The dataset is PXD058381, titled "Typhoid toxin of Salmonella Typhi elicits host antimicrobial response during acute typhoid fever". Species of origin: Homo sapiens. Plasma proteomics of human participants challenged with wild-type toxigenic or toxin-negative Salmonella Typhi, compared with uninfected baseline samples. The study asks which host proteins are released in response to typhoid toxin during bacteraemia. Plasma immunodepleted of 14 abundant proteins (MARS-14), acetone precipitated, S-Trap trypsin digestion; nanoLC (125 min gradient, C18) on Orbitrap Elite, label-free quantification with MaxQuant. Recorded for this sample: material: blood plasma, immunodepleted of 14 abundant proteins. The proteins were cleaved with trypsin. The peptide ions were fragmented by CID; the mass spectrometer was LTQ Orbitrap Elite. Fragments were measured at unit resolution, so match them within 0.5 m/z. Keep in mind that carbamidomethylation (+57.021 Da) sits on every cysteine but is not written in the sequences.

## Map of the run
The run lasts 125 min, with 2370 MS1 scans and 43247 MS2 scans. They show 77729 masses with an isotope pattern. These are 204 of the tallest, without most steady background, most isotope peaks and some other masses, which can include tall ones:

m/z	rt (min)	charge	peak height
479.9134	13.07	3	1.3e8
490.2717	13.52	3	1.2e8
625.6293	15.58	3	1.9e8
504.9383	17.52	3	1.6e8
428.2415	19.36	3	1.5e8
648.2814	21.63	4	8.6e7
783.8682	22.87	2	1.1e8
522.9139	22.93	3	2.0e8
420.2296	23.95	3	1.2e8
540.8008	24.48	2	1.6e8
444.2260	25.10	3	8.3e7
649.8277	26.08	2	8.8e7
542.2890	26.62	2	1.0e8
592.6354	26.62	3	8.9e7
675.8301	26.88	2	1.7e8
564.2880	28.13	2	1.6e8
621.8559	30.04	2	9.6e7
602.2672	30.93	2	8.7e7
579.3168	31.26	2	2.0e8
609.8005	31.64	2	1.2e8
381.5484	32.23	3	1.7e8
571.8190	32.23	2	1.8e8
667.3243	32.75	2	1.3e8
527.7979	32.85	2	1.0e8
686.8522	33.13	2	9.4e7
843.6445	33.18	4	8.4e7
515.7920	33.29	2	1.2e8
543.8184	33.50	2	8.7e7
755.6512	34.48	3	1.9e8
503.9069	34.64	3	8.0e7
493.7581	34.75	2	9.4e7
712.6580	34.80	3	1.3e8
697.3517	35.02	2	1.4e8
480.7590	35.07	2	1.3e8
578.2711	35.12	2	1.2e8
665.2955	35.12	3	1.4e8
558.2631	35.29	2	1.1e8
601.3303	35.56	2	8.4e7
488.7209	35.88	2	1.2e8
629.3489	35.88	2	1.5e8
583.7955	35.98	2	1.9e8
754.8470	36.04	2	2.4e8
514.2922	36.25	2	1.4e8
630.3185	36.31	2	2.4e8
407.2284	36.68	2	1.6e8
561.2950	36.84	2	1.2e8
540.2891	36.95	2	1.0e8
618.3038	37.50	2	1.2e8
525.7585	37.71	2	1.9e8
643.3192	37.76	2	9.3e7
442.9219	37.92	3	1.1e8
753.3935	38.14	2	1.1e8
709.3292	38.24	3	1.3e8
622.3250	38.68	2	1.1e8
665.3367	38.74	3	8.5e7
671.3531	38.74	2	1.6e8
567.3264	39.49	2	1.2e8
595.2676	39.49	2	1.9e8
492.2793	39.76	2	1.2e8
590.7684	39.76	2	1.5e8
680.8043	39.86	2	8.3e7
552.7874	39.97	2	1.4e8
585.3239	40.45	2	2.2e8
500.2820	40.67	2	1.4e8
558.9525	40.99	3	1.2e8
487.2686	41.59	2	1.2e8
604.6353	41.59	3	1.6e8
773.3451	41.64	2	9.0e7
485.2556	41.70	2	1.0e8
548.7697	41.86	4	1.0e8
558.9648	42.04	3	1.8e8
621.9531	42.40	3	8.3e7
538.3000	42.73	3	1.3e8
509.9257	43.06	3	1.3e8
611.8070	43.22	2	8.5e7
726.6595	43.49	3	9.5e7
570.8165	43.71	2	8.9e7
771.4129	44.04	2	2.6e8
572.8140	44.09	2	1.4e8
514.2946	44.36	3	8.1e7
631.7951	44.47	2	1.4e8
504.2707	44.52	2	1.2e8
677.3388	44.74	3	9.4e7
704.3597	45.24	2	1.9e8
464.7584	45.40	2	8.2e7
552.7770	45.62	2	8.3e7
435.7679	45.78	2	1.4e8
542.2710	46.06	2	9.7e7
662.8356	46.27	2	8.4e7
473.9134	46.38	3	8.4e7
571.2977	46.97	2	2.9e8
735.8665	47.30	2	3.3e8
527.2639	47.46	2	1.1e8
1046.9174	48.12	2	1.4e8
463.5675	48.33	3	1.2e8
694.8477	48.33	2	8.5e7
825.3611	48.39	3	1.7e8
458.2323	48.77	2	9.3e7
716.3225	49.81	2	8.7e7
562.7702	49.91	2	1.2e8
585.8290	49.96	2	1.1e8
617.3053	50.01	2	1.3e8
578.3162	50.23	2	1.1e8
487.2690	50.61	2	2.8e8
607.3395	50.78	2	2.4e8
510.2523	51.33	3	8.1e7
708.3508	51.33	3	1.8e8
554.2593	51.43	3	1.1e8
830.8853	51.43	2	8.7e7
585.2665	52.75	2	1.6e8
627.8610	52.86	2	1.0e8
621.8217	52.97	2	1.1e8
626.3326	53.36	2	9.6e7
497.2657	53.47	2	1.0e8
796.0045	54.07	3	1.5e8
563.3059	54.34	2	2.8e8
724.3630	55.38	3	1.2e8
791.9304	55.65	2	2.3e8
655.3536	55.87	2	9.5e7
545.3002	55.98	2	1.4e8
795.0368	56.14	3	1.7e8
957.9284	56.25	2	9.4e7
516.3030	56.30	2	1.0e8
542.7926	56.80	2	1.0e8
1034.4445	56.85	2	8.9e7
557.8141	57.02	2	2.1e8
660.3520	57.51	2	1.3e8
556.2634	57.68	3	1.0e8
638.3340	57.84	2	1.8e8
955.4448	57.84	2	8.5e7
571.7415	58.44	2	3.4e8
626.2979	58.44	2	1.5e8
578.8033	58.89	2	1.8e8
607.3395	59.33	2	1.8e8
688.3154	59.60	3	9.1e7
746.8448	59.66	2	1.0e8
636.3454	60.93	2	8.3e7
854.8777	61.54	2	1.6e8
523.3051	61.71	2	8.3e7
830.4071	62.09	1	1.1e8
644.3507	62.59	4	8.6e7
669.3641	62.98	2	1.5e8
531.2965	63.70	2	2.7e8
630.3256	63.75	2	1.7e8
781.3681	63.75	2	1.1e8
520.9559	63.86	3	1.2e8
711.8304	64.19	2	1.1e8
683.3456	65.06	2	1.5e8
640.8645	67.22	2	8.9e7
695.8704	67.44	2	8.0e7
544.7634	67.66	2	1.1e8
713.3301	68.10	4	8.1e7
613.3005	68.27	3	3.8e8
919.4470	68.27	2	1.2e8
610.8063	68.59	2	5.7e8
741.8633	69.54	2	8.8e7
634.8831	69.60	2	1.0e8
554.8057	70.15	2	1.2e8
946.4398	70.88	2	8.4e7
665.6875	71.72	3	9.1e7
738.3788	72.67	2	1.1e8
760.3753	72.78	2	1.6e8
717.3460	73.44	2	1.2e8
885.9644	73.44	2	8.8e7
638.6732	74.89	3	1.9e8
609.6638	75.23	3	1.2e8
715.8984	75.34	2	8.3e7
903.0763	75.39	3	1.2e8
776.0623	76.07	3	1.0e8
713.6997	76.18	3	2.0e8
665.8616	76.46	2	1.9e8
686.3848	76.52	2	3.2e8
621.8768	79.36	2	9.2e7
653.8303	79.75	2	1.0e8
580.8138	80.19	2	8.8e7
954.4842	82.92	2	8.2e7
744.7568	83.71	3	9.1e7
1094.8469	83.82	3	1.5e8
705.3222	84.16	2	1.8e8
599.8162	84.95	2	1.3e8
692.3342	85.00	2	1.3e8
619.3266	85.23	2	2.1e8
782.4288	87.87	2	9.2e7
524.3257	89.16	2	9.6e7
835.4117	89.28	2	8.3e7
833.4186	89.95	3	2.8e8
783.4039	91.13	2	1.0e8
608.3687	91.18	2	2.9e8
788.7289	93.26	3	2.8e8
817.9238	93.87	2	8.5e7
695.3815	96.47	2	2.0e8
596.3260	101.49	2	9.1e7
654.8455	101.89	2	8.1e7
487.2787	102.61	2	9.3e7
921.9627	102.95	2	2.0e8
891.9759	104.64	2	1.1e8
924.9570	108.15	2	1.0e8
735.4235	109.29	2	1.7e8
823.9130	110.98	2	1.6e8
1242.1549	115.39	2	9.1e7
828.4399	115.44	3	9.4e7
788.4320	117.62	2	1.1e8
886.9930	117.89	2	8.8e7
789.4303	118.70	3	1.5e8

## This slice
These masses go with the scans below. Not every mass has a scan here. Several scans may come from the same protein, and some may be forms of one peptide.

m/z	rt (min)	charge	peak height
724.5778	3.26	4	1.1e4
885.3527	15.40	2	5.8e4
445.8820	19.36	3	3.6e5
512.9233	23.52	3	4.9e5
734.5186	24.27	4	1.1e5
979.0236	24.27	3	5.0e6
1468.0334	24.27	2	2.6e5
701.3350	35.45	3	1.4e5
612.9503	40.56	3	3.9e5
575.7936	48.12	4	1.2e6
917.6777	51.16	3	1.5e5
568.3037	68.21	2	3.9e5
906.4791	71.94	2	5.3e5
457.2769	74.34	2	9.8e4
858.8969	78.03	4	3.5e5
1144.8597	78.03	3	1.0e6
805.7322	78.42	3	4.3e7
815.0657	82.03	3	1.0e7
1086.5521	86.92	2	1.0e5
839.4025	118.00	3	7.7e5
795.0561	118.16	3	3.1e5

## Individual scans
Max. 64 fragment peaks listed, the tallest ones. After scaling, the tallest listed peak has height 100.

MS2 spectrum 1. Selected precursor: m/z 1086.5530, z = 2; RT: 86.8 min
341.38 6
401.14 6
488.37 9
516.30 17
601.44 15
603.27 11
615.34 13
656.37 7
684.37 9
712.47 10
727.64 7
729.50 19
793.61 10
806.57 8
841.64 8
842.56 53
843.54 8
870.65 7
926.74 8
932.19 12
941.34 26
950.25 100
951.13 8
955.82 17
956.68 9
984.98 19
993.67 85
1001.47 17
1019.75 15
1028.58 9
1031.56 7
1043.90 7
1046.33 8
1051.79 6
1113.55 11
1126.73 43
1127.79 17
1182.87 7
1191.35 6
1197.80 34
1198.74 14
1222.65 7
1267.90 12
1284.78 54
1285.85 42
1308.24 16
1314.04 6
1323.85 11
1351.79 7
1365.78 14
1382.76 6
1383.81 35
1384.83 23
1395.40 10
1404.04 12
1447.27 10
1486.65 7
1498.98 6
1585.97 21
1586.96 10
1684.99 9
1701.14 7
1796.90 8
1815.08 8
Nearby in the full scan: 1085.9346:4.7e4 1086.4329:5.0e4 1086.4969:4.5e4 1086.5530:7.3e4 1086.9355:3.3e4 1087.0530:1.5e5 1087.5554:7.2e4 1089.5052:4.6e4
Peptide: SVSPTDSDVSAGNILQLFHGK
Match probability: 99%
Labelled peaks:
y3 341.38
y4 488.37
y5 601.44
b7-H2O 656.37
y6-NH3 712.47
y6 729.50
y15^2+ 793.61
y7 842.56
y7 iso1 843.54
b9-H2O 870.65
y18^2+ 950.25
y8 955.82
y8 iso1 956.68
y19^2+ 993.67
b11-H2O 1028.58
y9-H2O 1051.79
y10 1126.73
y10 iso1 1127.79
y11 1197.80
y11 iso1 1198.74
y12 1284.78
y12 iso1 1285.85
y13-H2O 1365.78
y13 1383.81
y13 iso1 1384.83
y14 1498.98
y15 1585.97
y15 iso1 1586.96
b17 1684.99
y16 1701.14
b18-NH3 1815.08

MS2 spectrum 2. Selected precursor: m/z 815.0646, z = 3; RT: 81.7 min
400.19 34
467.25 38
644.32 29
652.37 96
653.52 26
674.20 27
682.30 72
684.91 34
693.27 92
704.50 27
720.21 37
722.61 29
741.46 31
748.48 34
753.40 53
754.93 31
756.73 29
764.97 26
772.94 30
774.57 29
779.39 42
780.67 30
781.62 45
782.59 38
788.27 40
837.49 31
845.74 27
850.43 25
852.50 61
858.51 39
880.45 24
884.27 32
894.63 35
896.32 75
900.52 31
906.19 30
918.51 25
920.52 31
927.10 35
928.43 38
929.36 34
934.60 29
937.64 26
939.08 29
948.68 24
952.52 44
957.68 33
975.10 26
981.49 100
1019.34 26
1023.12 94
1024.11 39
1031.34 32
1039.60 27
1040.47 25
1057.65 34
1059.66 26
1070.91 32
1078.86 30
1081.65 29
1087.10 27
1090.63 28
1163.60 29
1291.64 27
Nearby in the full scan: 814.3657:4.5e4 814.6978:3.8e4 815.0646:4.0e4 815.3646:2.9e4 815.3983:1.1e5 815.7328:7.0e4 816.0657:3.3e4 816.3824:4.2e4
Peptide: [Formyl]-QGPVNLLSDPEQGVEVTGQYER
Match probability: 20%
Other candidates: QGPVNLLS[Formyl]DPEQGVEVTGQYER, probability 20%
These differ only in where the modification sits.
Labelled peaks, assuming the first:
y3 467.25
y5 652.37
y5 iso1 653.52
b13^2+ 682.30
y6 753.40
b8 837.49
y7 852.50
b9 952.52
y8 981.49
b20^2+ 1070.91

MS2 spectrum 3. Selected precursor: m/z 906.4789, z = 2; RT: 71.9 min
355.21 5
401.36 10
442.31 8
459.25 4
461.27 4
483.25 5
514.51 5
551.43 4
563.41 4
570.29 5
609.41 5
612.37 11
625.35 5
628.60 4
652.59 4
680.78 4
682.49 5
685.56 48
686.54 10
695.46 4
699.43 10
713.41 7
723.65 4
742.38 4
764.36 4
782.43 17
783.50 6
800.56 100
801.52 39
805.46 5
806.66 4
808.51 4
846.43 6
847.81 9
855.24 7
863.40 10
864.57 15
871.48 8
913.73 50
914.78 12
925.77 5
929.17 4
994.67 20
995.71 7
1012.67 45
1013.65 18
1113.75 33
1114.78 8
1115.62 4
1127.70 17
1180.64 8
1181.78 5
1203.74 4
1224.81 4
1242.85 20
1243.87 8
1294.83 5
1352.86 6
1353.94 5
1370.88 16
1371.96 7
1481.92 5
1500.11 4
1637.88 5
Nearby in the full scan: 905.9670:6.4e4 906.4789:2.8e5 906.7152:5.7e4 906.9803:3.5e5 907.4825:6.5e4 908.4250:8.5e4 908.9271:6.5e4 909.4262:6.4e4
Peptide: SPEQQETVLDGNLIIR
Match probability: 99%
Labelled peaks:
y3 401.36
b4 442.31
y4 514.51
b5 570.29
y5 628.60
b6-NH3 682.49
y6 685.56
y6 iso1 686.54
b6 699.43
b7-H2O 782.43
y7 800.56
y7 iso1 801.52
y15^2+ 863.40
a8 871.48
y8 913.73
y8 iso1 914.78
y9-H2O or b9-H2O 994.67
y9 1012.67
y9 iso1 1013.65
y10 1113.75
y10 iso1 1114.78
b10 1127.70
y11-H2O 1224.81
y11 1242.85
y11 iso1 1243.87
y12-H2O 1352.86
y12 1370.88
y12 iso1 1371.96
y13-NH3 1481.92
b15 1637.88

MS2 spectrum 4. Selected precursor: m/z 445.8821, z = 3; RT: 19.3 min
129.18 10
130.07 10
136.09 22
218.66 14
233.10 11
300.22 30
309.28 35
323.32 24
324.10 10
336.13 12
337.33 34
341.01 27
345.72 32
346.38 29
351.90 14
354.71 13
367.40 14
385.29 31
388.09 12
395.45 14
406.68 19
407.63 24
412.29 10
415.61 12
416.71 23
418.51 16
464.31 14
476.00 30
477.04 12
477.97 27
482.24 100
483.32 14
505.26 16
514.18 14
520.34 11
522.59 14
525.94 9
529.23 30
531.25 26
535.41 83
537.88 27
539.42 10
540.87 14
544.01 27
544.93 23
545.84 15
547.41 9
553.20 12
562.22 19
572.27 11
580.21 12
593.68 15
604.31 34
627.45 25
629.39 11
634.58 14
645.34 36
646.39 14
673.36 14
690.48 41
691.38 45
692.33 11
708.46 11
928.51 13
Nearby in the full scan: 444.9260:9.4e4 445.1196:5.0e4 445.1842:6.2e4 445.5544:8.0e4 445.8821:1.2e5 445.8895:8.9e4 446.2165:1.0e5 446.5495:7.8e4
Peptide: RVEPYGEN[Ammonia-loss]FNK
Match probability: 55%
Other candidates: RVEPYGENFN[Ammonia-loss]K, probability 10%
These differ only in where the modification sits.
Labelled peaks, assuming the first:
immonium Y 136.09
b5^2+ 323.32
y6^2+ 346.38
b6^2+ 351.90
b3 385.29
b4-H2O 464.31
y8^2+ 476.00
b4 482.24
b4 iso1 483.32
y4 505.26
y9^2+ 540.87
b5 645.34
b5 iso1 646.39
y6 691.38
y6 iso1 692.33
b8 928.51

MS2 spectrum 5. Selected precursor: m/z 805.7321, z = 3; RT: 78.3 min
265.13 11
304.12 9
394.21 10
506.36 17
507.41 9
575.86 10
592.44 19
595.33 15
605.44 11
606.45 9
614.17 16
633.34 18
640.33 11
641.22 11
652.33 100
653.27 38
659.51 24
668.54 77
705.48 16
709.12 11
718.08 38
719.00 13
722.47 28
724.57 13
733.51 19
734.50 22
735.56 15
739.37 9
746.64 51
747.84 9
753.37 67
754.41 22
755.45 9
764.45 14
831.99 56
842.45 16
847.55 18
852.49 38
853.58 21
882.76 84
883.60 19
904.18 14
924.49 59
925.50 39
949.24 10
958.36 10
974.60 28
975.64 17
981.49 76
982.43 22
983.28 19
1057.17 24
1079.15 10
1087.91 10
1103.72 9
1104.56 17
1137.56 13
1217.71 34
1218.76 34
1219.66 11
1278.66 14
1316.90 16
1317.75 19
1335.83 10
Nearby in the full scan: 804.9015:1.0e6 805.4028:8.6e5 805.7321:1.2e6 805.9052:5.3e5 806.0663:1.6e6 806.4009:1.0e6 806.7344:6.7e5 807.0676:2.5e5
Peptide: QGPVNLLSDPEQGVEVTGQYER
Match probability: 99%
Labelled peaks:
b3-H2O 265.13
y2 304.12
b11^2+ 575.86
y4 595.33
y11^2+ 633.34
y5 652.33
y5 iso1 653.27
b13-H2O^2+ 659.51
b13^2+ 668.54
b14-H2O^2+ 709.12
b14^2+ 718.08
b7 722.47
y13^2+ 746.64
y6 753.37
y6 iso1 754.41
b16^2+ 831.99
y15^2+ 847.55
y7 852.49
y7 iso1 853.58
b17^2+ 882.76
y16^2+ 904.18
b9 924.49
b9 iso1 925.50
y8 981.49
y8 iso1 982.43
y10 1137.56
b12 1278.66

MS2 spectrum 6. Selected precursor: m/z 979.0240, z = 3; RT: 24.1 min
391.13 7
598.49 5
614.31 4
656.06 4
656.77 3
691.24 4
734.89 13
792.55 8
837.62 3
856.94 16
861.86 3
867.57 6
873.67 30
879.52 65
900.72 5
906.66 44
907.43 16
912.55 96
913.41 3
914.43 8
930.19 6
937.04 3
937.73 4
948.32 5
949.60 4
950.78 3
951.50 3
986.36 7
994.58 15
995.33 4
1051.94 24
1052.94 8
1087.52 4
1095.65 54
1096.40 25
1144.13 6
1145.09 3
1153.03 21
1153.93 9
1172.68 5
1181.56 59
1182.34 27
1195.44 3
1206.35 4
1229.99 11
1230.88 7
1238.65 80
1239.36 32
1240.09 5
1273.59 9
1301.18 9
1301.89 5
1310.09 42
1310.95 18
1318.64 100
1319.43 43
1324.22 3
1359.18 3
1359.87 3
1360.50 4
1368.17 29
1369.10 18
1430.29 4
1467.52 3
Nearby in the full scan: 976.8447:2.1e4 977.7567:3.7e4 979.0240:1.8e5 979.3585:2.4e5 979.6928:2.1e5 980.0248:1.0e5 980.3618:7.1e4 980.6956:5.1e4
Peptide: SLVCNGDSDCDEDSADEDRCEDSER
Match probability: 99%
Labelled peaks:
y3 391.13
b6-NH3 614.31
y11^2+ 691.24
y12^2+ 734.89
y13^2+ 792.55
y14^2+ 856.94
b16-H2O^2+ 861.86
y22^3+ 879.52
y23^3+ 912.55
y15^2+ 914.43
b9 948.32
y7 951.50
y16^2+ 994.58
y17^2+ 1051.94
y18^2+ 1095.65
y19^2+ 1153.03
y20^2+ 1181.56
y9 1195.44
y21^2+ 1238.65
y22^2+ 1318.64
y23^2+ 1368.17
b13 1467.52

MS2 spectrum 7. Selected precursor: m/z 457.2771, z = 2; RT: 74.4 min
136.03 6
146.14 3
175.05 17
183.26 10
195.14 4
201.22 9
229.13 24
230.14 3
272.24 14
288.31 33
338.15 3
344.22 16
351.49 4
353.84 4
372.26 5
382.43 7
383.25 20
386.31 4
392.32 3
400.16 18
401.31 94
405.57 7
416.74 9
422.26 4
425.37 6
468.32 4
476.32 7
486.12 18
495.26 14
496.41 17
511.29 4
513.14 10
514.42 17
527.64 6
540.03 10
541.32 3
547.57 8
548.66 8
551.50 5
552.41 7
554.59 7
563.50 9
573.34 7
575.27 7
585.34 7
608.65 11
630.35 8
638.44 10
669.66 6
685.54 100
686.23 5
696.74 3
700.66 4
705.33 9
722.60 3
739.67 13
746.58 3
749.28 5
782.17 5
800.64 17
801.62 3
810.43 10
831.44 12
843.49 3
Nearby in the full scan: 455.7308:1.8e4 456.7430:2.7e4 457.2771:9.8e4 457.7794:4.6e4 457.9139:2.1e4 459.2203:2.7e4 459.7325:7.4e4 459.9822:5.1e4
Against scan 3, the neutral mass is about 898.40 Da lighter. The peaks in common include scan 3's y3, y4, y6 and y7. Moved by the same mass: scan 3's b10 to 229.13 (b2 here), b15 to 739.67 (b7 here).
Peptide: LDGNLIIR
Match probability: 99%
Labelled peaks:
y1 175.05
a2 201.22
b2 229.13
y2 288.31
a4 372.26
b4-NH3 or y3-H2O 383.25
b4 400.16
y3 401.31
b5-H2O 495.26
b5-NH3 or y4-H2O 496.41
b5 513.14
y4 514.42
y6 685.54
b7 739.67
y7 800.64
y7 iso1 801.62

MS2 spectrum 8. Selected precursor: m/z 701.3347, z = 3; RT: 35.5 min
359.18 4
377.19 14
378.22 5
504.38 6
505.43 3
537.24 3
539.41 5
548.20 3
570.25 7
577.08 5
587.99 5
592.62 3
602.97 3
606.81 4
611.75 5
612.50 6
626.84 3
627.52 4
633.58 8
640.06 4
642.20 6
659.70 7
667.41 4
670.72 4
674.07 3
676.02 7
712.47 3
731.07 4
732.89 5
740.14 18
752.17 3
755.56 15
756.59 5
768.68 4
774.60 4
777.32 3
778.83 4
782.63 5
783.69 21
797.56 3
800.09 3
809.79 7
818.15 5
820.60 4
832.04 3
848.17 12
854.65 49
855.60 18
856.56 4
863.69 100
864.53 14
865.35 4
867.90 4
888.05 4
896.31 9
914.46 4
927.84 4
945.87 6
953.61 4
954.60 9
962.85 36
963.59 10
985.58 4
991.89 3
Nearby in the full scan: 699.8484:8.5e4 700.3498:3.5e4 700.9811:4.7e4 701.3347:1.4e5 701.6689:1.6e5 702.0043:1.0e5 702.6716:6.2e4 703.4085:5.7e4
Peptide: GHVLFRPTVSQQQSCPTC
Match probability: 99%
Labelled peaks:
y3 377.19
y3 iso1 378.22
y4 537.24
b13^2+ 740.14
y6 752.17
b14^2+ 783.69
y14^2+ 848.17
b15-H2O^2+ 854.65
b15^2+ 863.69
y15-H2O^2+ or y15-NH3^2+ 896.31
y16^2+ 954.60
b17^2+ 962.85

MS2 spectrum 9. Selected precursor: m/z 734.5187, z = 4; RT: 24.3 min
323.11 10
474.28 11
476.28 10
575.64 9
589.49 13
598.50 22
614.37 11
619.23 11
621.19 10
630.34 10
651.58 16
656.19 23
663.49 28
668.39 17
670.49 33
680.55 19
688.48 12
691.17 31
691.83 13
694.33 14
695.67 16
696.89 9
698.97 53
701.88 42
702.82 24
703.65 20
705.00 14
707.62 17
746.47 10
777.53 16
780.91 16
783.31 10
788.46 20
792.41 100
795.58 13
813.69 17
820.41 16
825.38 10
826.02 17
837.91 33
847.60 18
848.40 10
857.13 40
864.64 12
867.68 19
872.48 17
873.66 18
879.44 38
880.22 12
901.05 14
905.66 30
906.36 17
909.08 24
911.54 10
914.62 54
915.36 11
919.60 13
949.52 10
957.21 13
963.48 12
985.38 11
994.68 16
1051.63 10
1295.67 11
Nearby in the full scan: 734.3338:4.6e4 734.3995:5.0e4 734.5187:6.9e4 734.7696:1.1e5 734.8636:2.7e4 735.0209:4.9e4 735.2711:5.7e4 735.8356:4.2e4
Same neutral mass as scan 6, at another charge and at about the same time. Recurring here: that scan's y11^2+, y13^2+, y14^2+, y15^2+, y16^2+ and y22^3+.
Peptide: SLVCNGDSDCDEDSADEDRCEDSER
Match probability: 99%
Labelled peaks:
y7^2+ 476.28
y16^3+ 663.49
y11^2+ 691.17
y17^3+ 701.88
b7 746.47
y13^2+ 792.41
y14^2+ 857.13
y22^3+ 879.44
y15^2+ 914.62
y16^2+ 994.68

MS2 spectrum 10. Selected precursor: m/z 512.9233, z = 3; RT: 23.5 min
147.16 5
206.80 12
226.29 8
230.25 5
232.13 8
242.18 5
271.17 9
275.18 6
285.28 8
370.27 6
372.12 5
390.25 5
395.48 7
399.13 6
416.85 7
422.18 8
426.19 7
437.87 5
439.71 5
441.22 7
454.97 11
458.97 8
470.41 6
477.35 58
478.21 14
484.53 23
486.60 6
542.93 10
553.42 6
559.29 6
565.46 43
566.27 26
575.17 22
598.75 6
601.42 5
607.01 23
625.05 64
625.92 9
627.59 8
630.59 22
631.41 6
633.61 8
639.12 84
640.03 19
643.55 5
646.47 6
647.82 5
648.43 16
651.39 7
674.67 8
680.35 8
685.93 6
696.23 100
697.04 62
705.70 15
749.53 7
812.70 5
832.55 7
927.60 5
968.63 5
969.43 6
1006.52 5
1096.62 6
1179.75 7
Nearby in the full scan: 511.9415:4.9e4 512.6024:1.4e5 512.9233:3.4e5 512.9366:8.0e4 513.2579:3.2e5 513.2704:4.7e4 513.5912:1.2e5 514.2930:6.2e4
Peptide: [Formyl]-RRVEPYGENFNK
Match probability: 75%
Labelled peaks:
y1 147.16
b4^2+ 285.28
y3-H2O 390.25
b3-H2O 422.18
y8^2+ 484.53
b9^2+ 565.46
y10^2+ 598.75
b10^2+ 639.12
b5-H2O 648.43
y5 651.39
b11^2+ 696.23
y8 968.63

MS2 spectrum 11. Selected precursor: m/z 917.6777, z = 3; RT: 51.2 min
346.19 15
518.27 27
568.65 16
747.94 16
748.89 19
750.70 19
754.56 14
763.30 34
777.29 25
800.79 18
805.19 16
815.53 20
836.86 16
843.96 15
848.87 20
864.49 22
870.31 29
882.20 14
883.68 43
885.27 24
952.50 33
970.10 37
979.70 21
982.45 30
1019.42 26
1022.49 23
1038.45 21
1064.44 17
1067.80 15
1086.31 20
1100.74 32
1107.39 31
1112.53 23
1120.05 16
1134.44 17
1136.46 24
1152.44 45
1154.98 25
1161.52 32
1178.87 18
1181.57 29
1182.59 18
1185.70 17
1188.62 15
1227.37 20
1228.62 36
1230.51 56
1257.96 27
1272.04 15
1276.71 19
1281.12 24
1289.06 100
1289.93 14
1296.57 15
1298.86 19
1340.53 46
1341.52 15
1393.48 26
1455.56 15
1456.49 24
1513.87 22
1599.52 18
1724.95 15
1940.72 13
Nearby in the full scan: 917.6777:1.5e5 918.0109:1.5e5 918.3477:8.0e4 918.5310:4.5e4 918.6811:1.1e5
Peptide: [Formyl]-HLVCNGDQDCLDGSDEDDCEDVR
Match probability: 85%
Labelled peaks:
y4 518.27
b13-H2O^2+ 747.94
b14^2+ 800.79
b15-H2O^2+ 848.87
b8 952.50
b17^2+ 979.70
y8-H2O 1019.42
y19^2+ 1107.39
y9-H2O 1134.44
y9 1152.44
b10 1227.37
b21-H2O^2+ 1230.51
b22^2+ 1289.06
y11 1296.57
b11 1340.53
b11 iso1 1341.52
b12 1455.56
b14 1599.52
b17-H2O 1940.72

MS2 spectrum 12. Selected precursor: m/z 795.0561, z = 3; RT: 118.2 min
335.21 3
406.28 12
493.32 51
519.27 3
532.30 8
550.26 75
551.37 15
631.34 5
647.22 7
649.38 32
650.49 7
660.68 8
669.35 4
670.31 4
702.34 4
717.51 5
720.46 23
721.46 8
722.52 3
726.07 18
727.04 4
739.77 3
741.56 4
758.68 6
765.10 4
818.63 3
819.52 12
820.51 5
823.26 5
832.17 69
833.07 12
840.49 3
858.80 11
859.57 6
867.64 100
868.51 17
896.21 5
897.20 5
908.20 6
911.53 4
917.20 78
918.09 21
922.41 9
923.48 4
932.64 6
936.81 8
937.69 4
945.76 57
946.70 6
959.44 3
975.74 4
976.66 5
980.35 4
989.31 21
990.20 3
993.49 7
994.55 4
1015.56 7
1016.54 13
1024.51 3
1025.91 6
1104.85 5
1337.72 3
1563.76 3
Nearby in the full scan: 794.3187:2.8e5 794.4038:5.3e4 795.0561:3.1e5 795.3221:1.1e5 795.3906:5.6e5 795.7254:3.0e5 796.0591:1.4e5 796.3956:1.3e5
Peptide: ANFDAQQFAGTWLLVAVGSACR selected as M+1
Match probability: 80%
Labelled peaks:
y2 335.21
y3 406.28
y4 493.32
b5 519.27
y5-H2O 532.30
y5 550.26
y5 iso1 551.37
y6-H2O 631.34
b6 647.22
y6 649.38
y6 iso1 650.49
b12-H2O^2+ 660.68
b12^2+ 669.35
y7-H2O 702.34
y7 720.46
y7 iso1 721.46
b13^2+ 726.07
y8 819.52
y8 iso1 820.51
b15^2+ 832.17
b16-H2O^2+ 858.80
b16^2+ 867.64
b17-H2O^2+ 908.20
b17^2+ 917.20
b8 922.41
b8 iso1 923.48
b18^2+ 945.76
b19^2+ 989.31
b9 993.49
b9 iso1 994.55
b20-H2O^2+ 1015.56
y19-H2O^2+ 1016.54
b20^2+ 1024.51
b21^2+ 1104.85
b12 1337.72
b14 1563.76

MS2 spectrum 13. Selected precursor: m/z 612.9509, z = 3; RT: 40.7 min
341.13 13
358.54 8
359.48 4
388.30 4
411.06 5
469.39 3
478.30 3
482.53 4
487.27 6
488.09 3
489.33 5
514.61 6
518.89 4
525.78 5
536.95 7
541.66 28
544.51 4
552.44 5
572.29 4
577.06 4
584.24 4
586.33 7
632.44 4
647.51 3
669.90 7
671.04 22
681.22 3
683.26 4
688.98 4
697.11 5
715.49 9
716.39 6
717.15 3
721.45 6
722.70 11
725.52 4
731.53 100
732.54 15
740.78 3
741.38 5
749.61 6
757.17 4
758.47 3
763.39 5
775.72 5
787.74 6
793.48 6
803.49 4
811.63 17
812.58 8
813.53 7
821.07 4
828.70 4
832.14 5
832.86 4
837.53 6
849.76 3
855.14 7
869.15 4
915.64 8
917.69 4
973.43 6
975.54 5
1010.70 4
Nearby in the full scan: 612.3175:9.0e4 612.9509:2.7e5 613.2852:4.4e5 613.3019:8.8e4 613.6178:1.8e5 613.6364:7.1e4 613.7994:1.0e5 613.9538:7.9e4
Peptide: QSCPTCSTSLLNGHFK
Match probability: 99%
Labelled peaks:
y14^3+ 541.66
y6 715.49
y13-H2O^2+ or y13-NH3^2+ 722.70
y13^2+ 731.53
y14^2+ 811.63
y8 915.64

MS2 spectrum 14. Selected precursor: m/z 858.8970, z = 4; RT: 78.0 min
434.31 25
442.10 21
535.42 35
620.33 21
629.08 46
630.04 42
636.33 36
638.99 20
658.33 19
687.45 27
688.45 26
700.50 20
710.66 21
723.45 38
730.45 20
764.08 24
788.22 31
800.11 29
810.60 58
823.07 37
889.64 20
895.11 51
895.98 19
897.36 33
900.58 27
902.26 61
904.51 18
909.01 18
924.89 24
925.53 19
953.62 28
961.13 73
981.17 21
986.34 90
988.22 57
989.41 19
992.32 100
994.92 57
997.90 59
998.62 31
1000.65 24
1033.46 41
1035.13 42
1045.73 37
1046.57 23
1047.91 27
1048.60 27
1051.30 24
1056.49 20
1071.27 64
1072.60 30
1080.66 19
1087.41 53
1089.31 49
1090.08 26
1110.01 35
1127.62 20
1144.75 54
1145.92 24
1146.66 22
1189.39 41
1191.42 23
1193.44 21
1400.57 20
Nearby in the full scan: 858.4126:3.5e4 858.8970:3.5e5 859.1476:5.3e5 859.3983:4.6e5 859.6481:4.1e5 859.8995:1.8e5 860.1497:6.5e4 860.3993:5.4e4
Peptide: SLLQPNKFGGTICSGDIWDQASCSSSTTCVR
Match probability: 90%
Labelled peaks:
y3 434.31
y4 535.42
b12^2+ 629.08
y5 636.33
y6 723.45
y7 810.60
y14^2+ 823.07
b17^2+ 895.11
y8 897.36
b18^2+ 988.22
y27^3+ 997.90
b19^2+ 1045.73
y19^2+ 1089.31
b20^2+ 1110.01
y10-NH3 1127.62
y10 1144.75

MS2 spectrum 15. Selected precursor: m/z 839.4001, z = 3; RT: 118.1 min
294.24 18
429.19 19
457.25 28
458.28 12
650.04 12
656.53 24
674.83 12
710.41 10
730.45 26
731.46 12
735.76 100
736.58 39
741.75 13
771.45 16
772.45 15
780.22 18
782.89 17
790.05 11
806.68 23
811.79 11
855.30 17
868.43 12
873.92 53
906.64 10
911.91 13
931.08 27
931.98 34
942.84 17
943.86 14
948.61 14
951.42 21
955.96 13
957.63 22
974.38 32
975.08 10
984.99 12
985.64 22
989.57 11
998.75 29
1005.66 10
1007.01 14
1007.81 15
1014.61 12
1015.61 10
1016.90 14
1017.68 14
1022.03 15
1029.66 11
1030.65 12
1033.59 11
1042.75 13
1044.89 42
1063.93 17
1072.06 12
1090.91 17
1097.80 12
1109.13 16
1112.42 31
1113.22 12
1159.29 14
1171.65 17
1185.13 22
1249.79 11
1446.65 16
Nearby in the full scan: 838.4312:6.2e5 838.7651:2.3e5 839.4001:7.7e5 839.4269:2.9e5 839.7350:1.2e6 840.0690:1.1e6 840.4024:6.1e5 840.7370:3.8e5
Peptide: DALENIDPATQMM[Oxidation]ILNCIYFK
Match probability: 75%
Other candidates: DALENIDPATQM[Oxidation]MILNCIYFK, probability 20%
These differ only in where the modification sits.
Labelled peaks, assuming the first:
y2 294.24
b4 429.19
y3 457.25
y3 iso1 458.28
b6 656.53
y10^2+ 674.83
y5 730.45
y5 iso1 731.46
b7 771.45
b8 868.43
y14^2+ 873.92
y15^2+ 931.08
y7 957.63
b17^2+ 974.38
b18^2+ 1030.65
y17^2+ 1044.89
y18^2+ 1109.13
b19^2+ 1112.42
b13 1446.65

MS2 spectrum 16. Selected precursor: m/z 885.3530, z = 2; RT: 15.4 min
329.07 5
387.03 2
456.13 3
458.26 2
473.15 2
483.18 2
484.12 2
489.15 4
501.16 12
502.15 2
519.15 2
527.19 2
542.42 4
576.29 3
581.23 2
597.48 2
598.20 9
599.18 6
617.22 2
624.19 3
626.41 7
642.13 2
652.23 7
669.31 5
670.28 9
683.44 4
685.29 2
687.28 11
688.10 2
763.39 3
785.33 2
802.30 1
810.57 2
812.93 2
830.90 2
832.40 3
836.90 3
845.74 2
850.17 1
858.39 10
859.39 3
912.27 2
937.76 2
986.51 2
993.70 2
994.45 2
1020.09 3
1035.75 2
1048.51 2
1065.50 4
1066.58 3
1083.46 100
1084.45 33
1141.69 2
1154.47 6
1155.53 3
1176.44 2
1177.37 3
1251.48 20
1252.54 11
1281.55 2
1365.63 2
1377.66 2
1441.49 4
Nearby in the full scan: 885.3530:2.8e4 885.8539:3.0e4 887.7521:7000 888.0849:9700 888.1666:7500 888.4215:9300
Peptide: ECDNPAPQN[Ammonia-loss]GGASCPGR
Match probability: 70%
Labelled peaks:
y3 329.07
y4 489.15
b4-H2O 501.16
b4 519.15
y11^2+ 542.42
y5 576.29
b5-H2O 598.20
y13^2+ 626.41
b6-H2O 669.31
b6-NH3 670.28
y14^2+ 683.44
b6 687.28
b6 iso1 688.10
y9 858.39
y9 iso1 859.39
b8 912.27
y10 986.51
y11-H2O 1065.50
y11-H2O iso1 1066.58
y11 1083.46
y11 iso1 1084.45
y12 1154.47
y12 iso1 1155.53
b12-H2O 1176.44
b12-NH3 1177.37
y13 1251.48
y13 iso1 1252.54
b13 1281.55
b14 1441.49

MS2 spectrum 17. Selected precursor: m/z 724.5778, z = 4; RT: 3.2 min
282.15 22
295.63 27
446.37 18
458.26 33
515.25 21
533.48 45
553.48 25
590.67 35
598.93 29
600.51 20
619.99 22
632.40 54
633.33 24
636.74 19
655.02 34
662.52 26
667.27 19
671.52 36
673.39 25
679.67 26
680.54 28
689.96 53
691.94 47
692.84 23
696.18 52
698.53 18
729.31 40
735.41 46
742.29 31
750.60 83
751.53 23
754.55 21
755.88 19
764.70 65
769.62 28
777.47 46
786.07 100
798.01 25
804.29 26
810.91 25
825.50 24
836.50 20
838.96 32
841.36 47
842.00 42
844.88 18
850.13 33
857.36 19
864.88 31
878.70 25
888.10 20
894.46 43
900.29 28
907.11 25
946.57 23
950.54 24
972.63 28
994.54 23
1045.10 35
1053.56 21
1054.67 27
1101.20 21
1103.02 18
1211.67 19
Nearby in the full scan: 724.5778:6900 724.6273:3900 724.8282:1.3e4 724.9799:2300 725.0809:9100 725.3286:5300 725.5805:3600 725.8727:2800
Peptide: QSGTPHAETSSGGQAASSHEQ[Deamidated]ARSSPGER
Match probability: 80%
Other candidates: QSGTPHAETSSGGQAASSHEQAR[Deamidated]SSPGER, probability 5%
These differ only in where the modification sits.
Labelled peaks, assuming the first:
y4 458.26
y6 632.40
y6 iso1 633.33
b20^3+ 636.74
y12^2+ 671.52
b15-H2O^2+ 689.96
y14^2+ 750.60
y15^2+ 786.07
y16^2+ 850.13
b27^3+ 864.88
y17^2+ 878.70
y27^3+ 894.46
y18^2+ 907.11
y19^2+ 950.54
b22^2+ 1054.67

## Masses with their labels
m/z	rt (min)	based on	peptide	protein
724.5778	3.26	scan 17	QSGTPHAETSSGGQAASSHEQ[Deamidated]ARSSPGER (site uncertain)	FLG, a contaminant
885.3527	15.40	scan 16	ECDNPAPQN[Ammonia-loss]GGASCPGR (uncertain)	C8A, if the peptide is right
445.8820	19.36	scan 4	RVEPYGEN[Ammonia-loss]FNK (uncertain)	APOA4, if the peptide is right
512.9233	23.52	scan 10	[Formyl]-RRVEPYGENFNK (uncertain)	APOA4, if the peptide is right
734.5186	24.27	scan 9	SLVCNGDSDCDEDSADEDRCEDSER	C7
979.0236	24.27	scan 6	SLVCNGDSDCDEDSADEDRCEDSER	C7
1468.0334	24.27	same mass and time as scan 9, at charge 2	SLVCNGDSDCDEDSADEDRCEDSER	C7
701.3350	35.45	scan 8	GHVLFRPTVSQQQSCPTC	ITIH1
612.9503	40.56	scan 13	QSCPTCSTSLLNGHFK	ITIH1
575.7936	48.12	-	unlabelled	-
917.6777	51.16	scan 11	[Formyl]-HLVCNGDQDCLDGSDEDDCEDVR	C8A
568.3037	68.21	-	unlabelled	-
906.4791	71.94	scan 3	SPEQQETVLDGNLIIR	ITIH4
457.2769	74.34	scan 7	LDGNLIIR	ITIH4
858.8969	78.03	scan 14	SLLQPNKFGGTICSGDIWDQASCSSSTTCVR	C8A
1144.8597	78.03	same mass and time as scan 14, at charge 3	SLLQPNKFGGTICSGDIWDQASCSSSTTCVR	C8A
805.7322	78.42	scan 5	QGPVNLLSDPEQGVEVTGQYER	ITIH4
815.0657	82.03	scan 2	[Formyl]-QGPVNLLSDPEQGVEVTGQYER (only a guess)	ITIH4, if the peptide is right
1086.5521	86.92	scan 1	SVSPTDSDVSAGNILQLFHGK	SERPIND1
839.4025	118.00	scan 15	DALENIDPATQMM[Oxidation]ILNCIYFK (site uncertain)	SERPIND1
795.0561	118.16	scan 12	ANFDAQQFAGTWLLVAVGSACR selected as M+1 (uncertain)	C8G, if the peptide is right

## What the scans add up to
- Scans 1 and 15: 2 peptides of Heparin cofactor 2 (SERPIND1, P05546). These scans cover residues 100-120 and 276-296 of its 499 residues.
- Scans 3, 5 and 7: 3 peptides of Inter-alpha-trypsin inhibitor heavy chain H4 (ITIH4, Q14624). These scans cover residues 225-240 and 754-775 of its 930 residues. Scan 2 may belong here too.
- Scans 8 and 13: 2 peptides of Inter-alpha-trypsin inhibitor heavy chain H1 (ITIH1, P19827). These scans cover residues 230-257 of its 911 residues.
- Scans 11 and 14: 2 peptides of Complement component C8 alpha chain (C8A, P07357). These scans cover residues 62-92 and 112-134 of its 584 residues. Scan 16 may belong here too.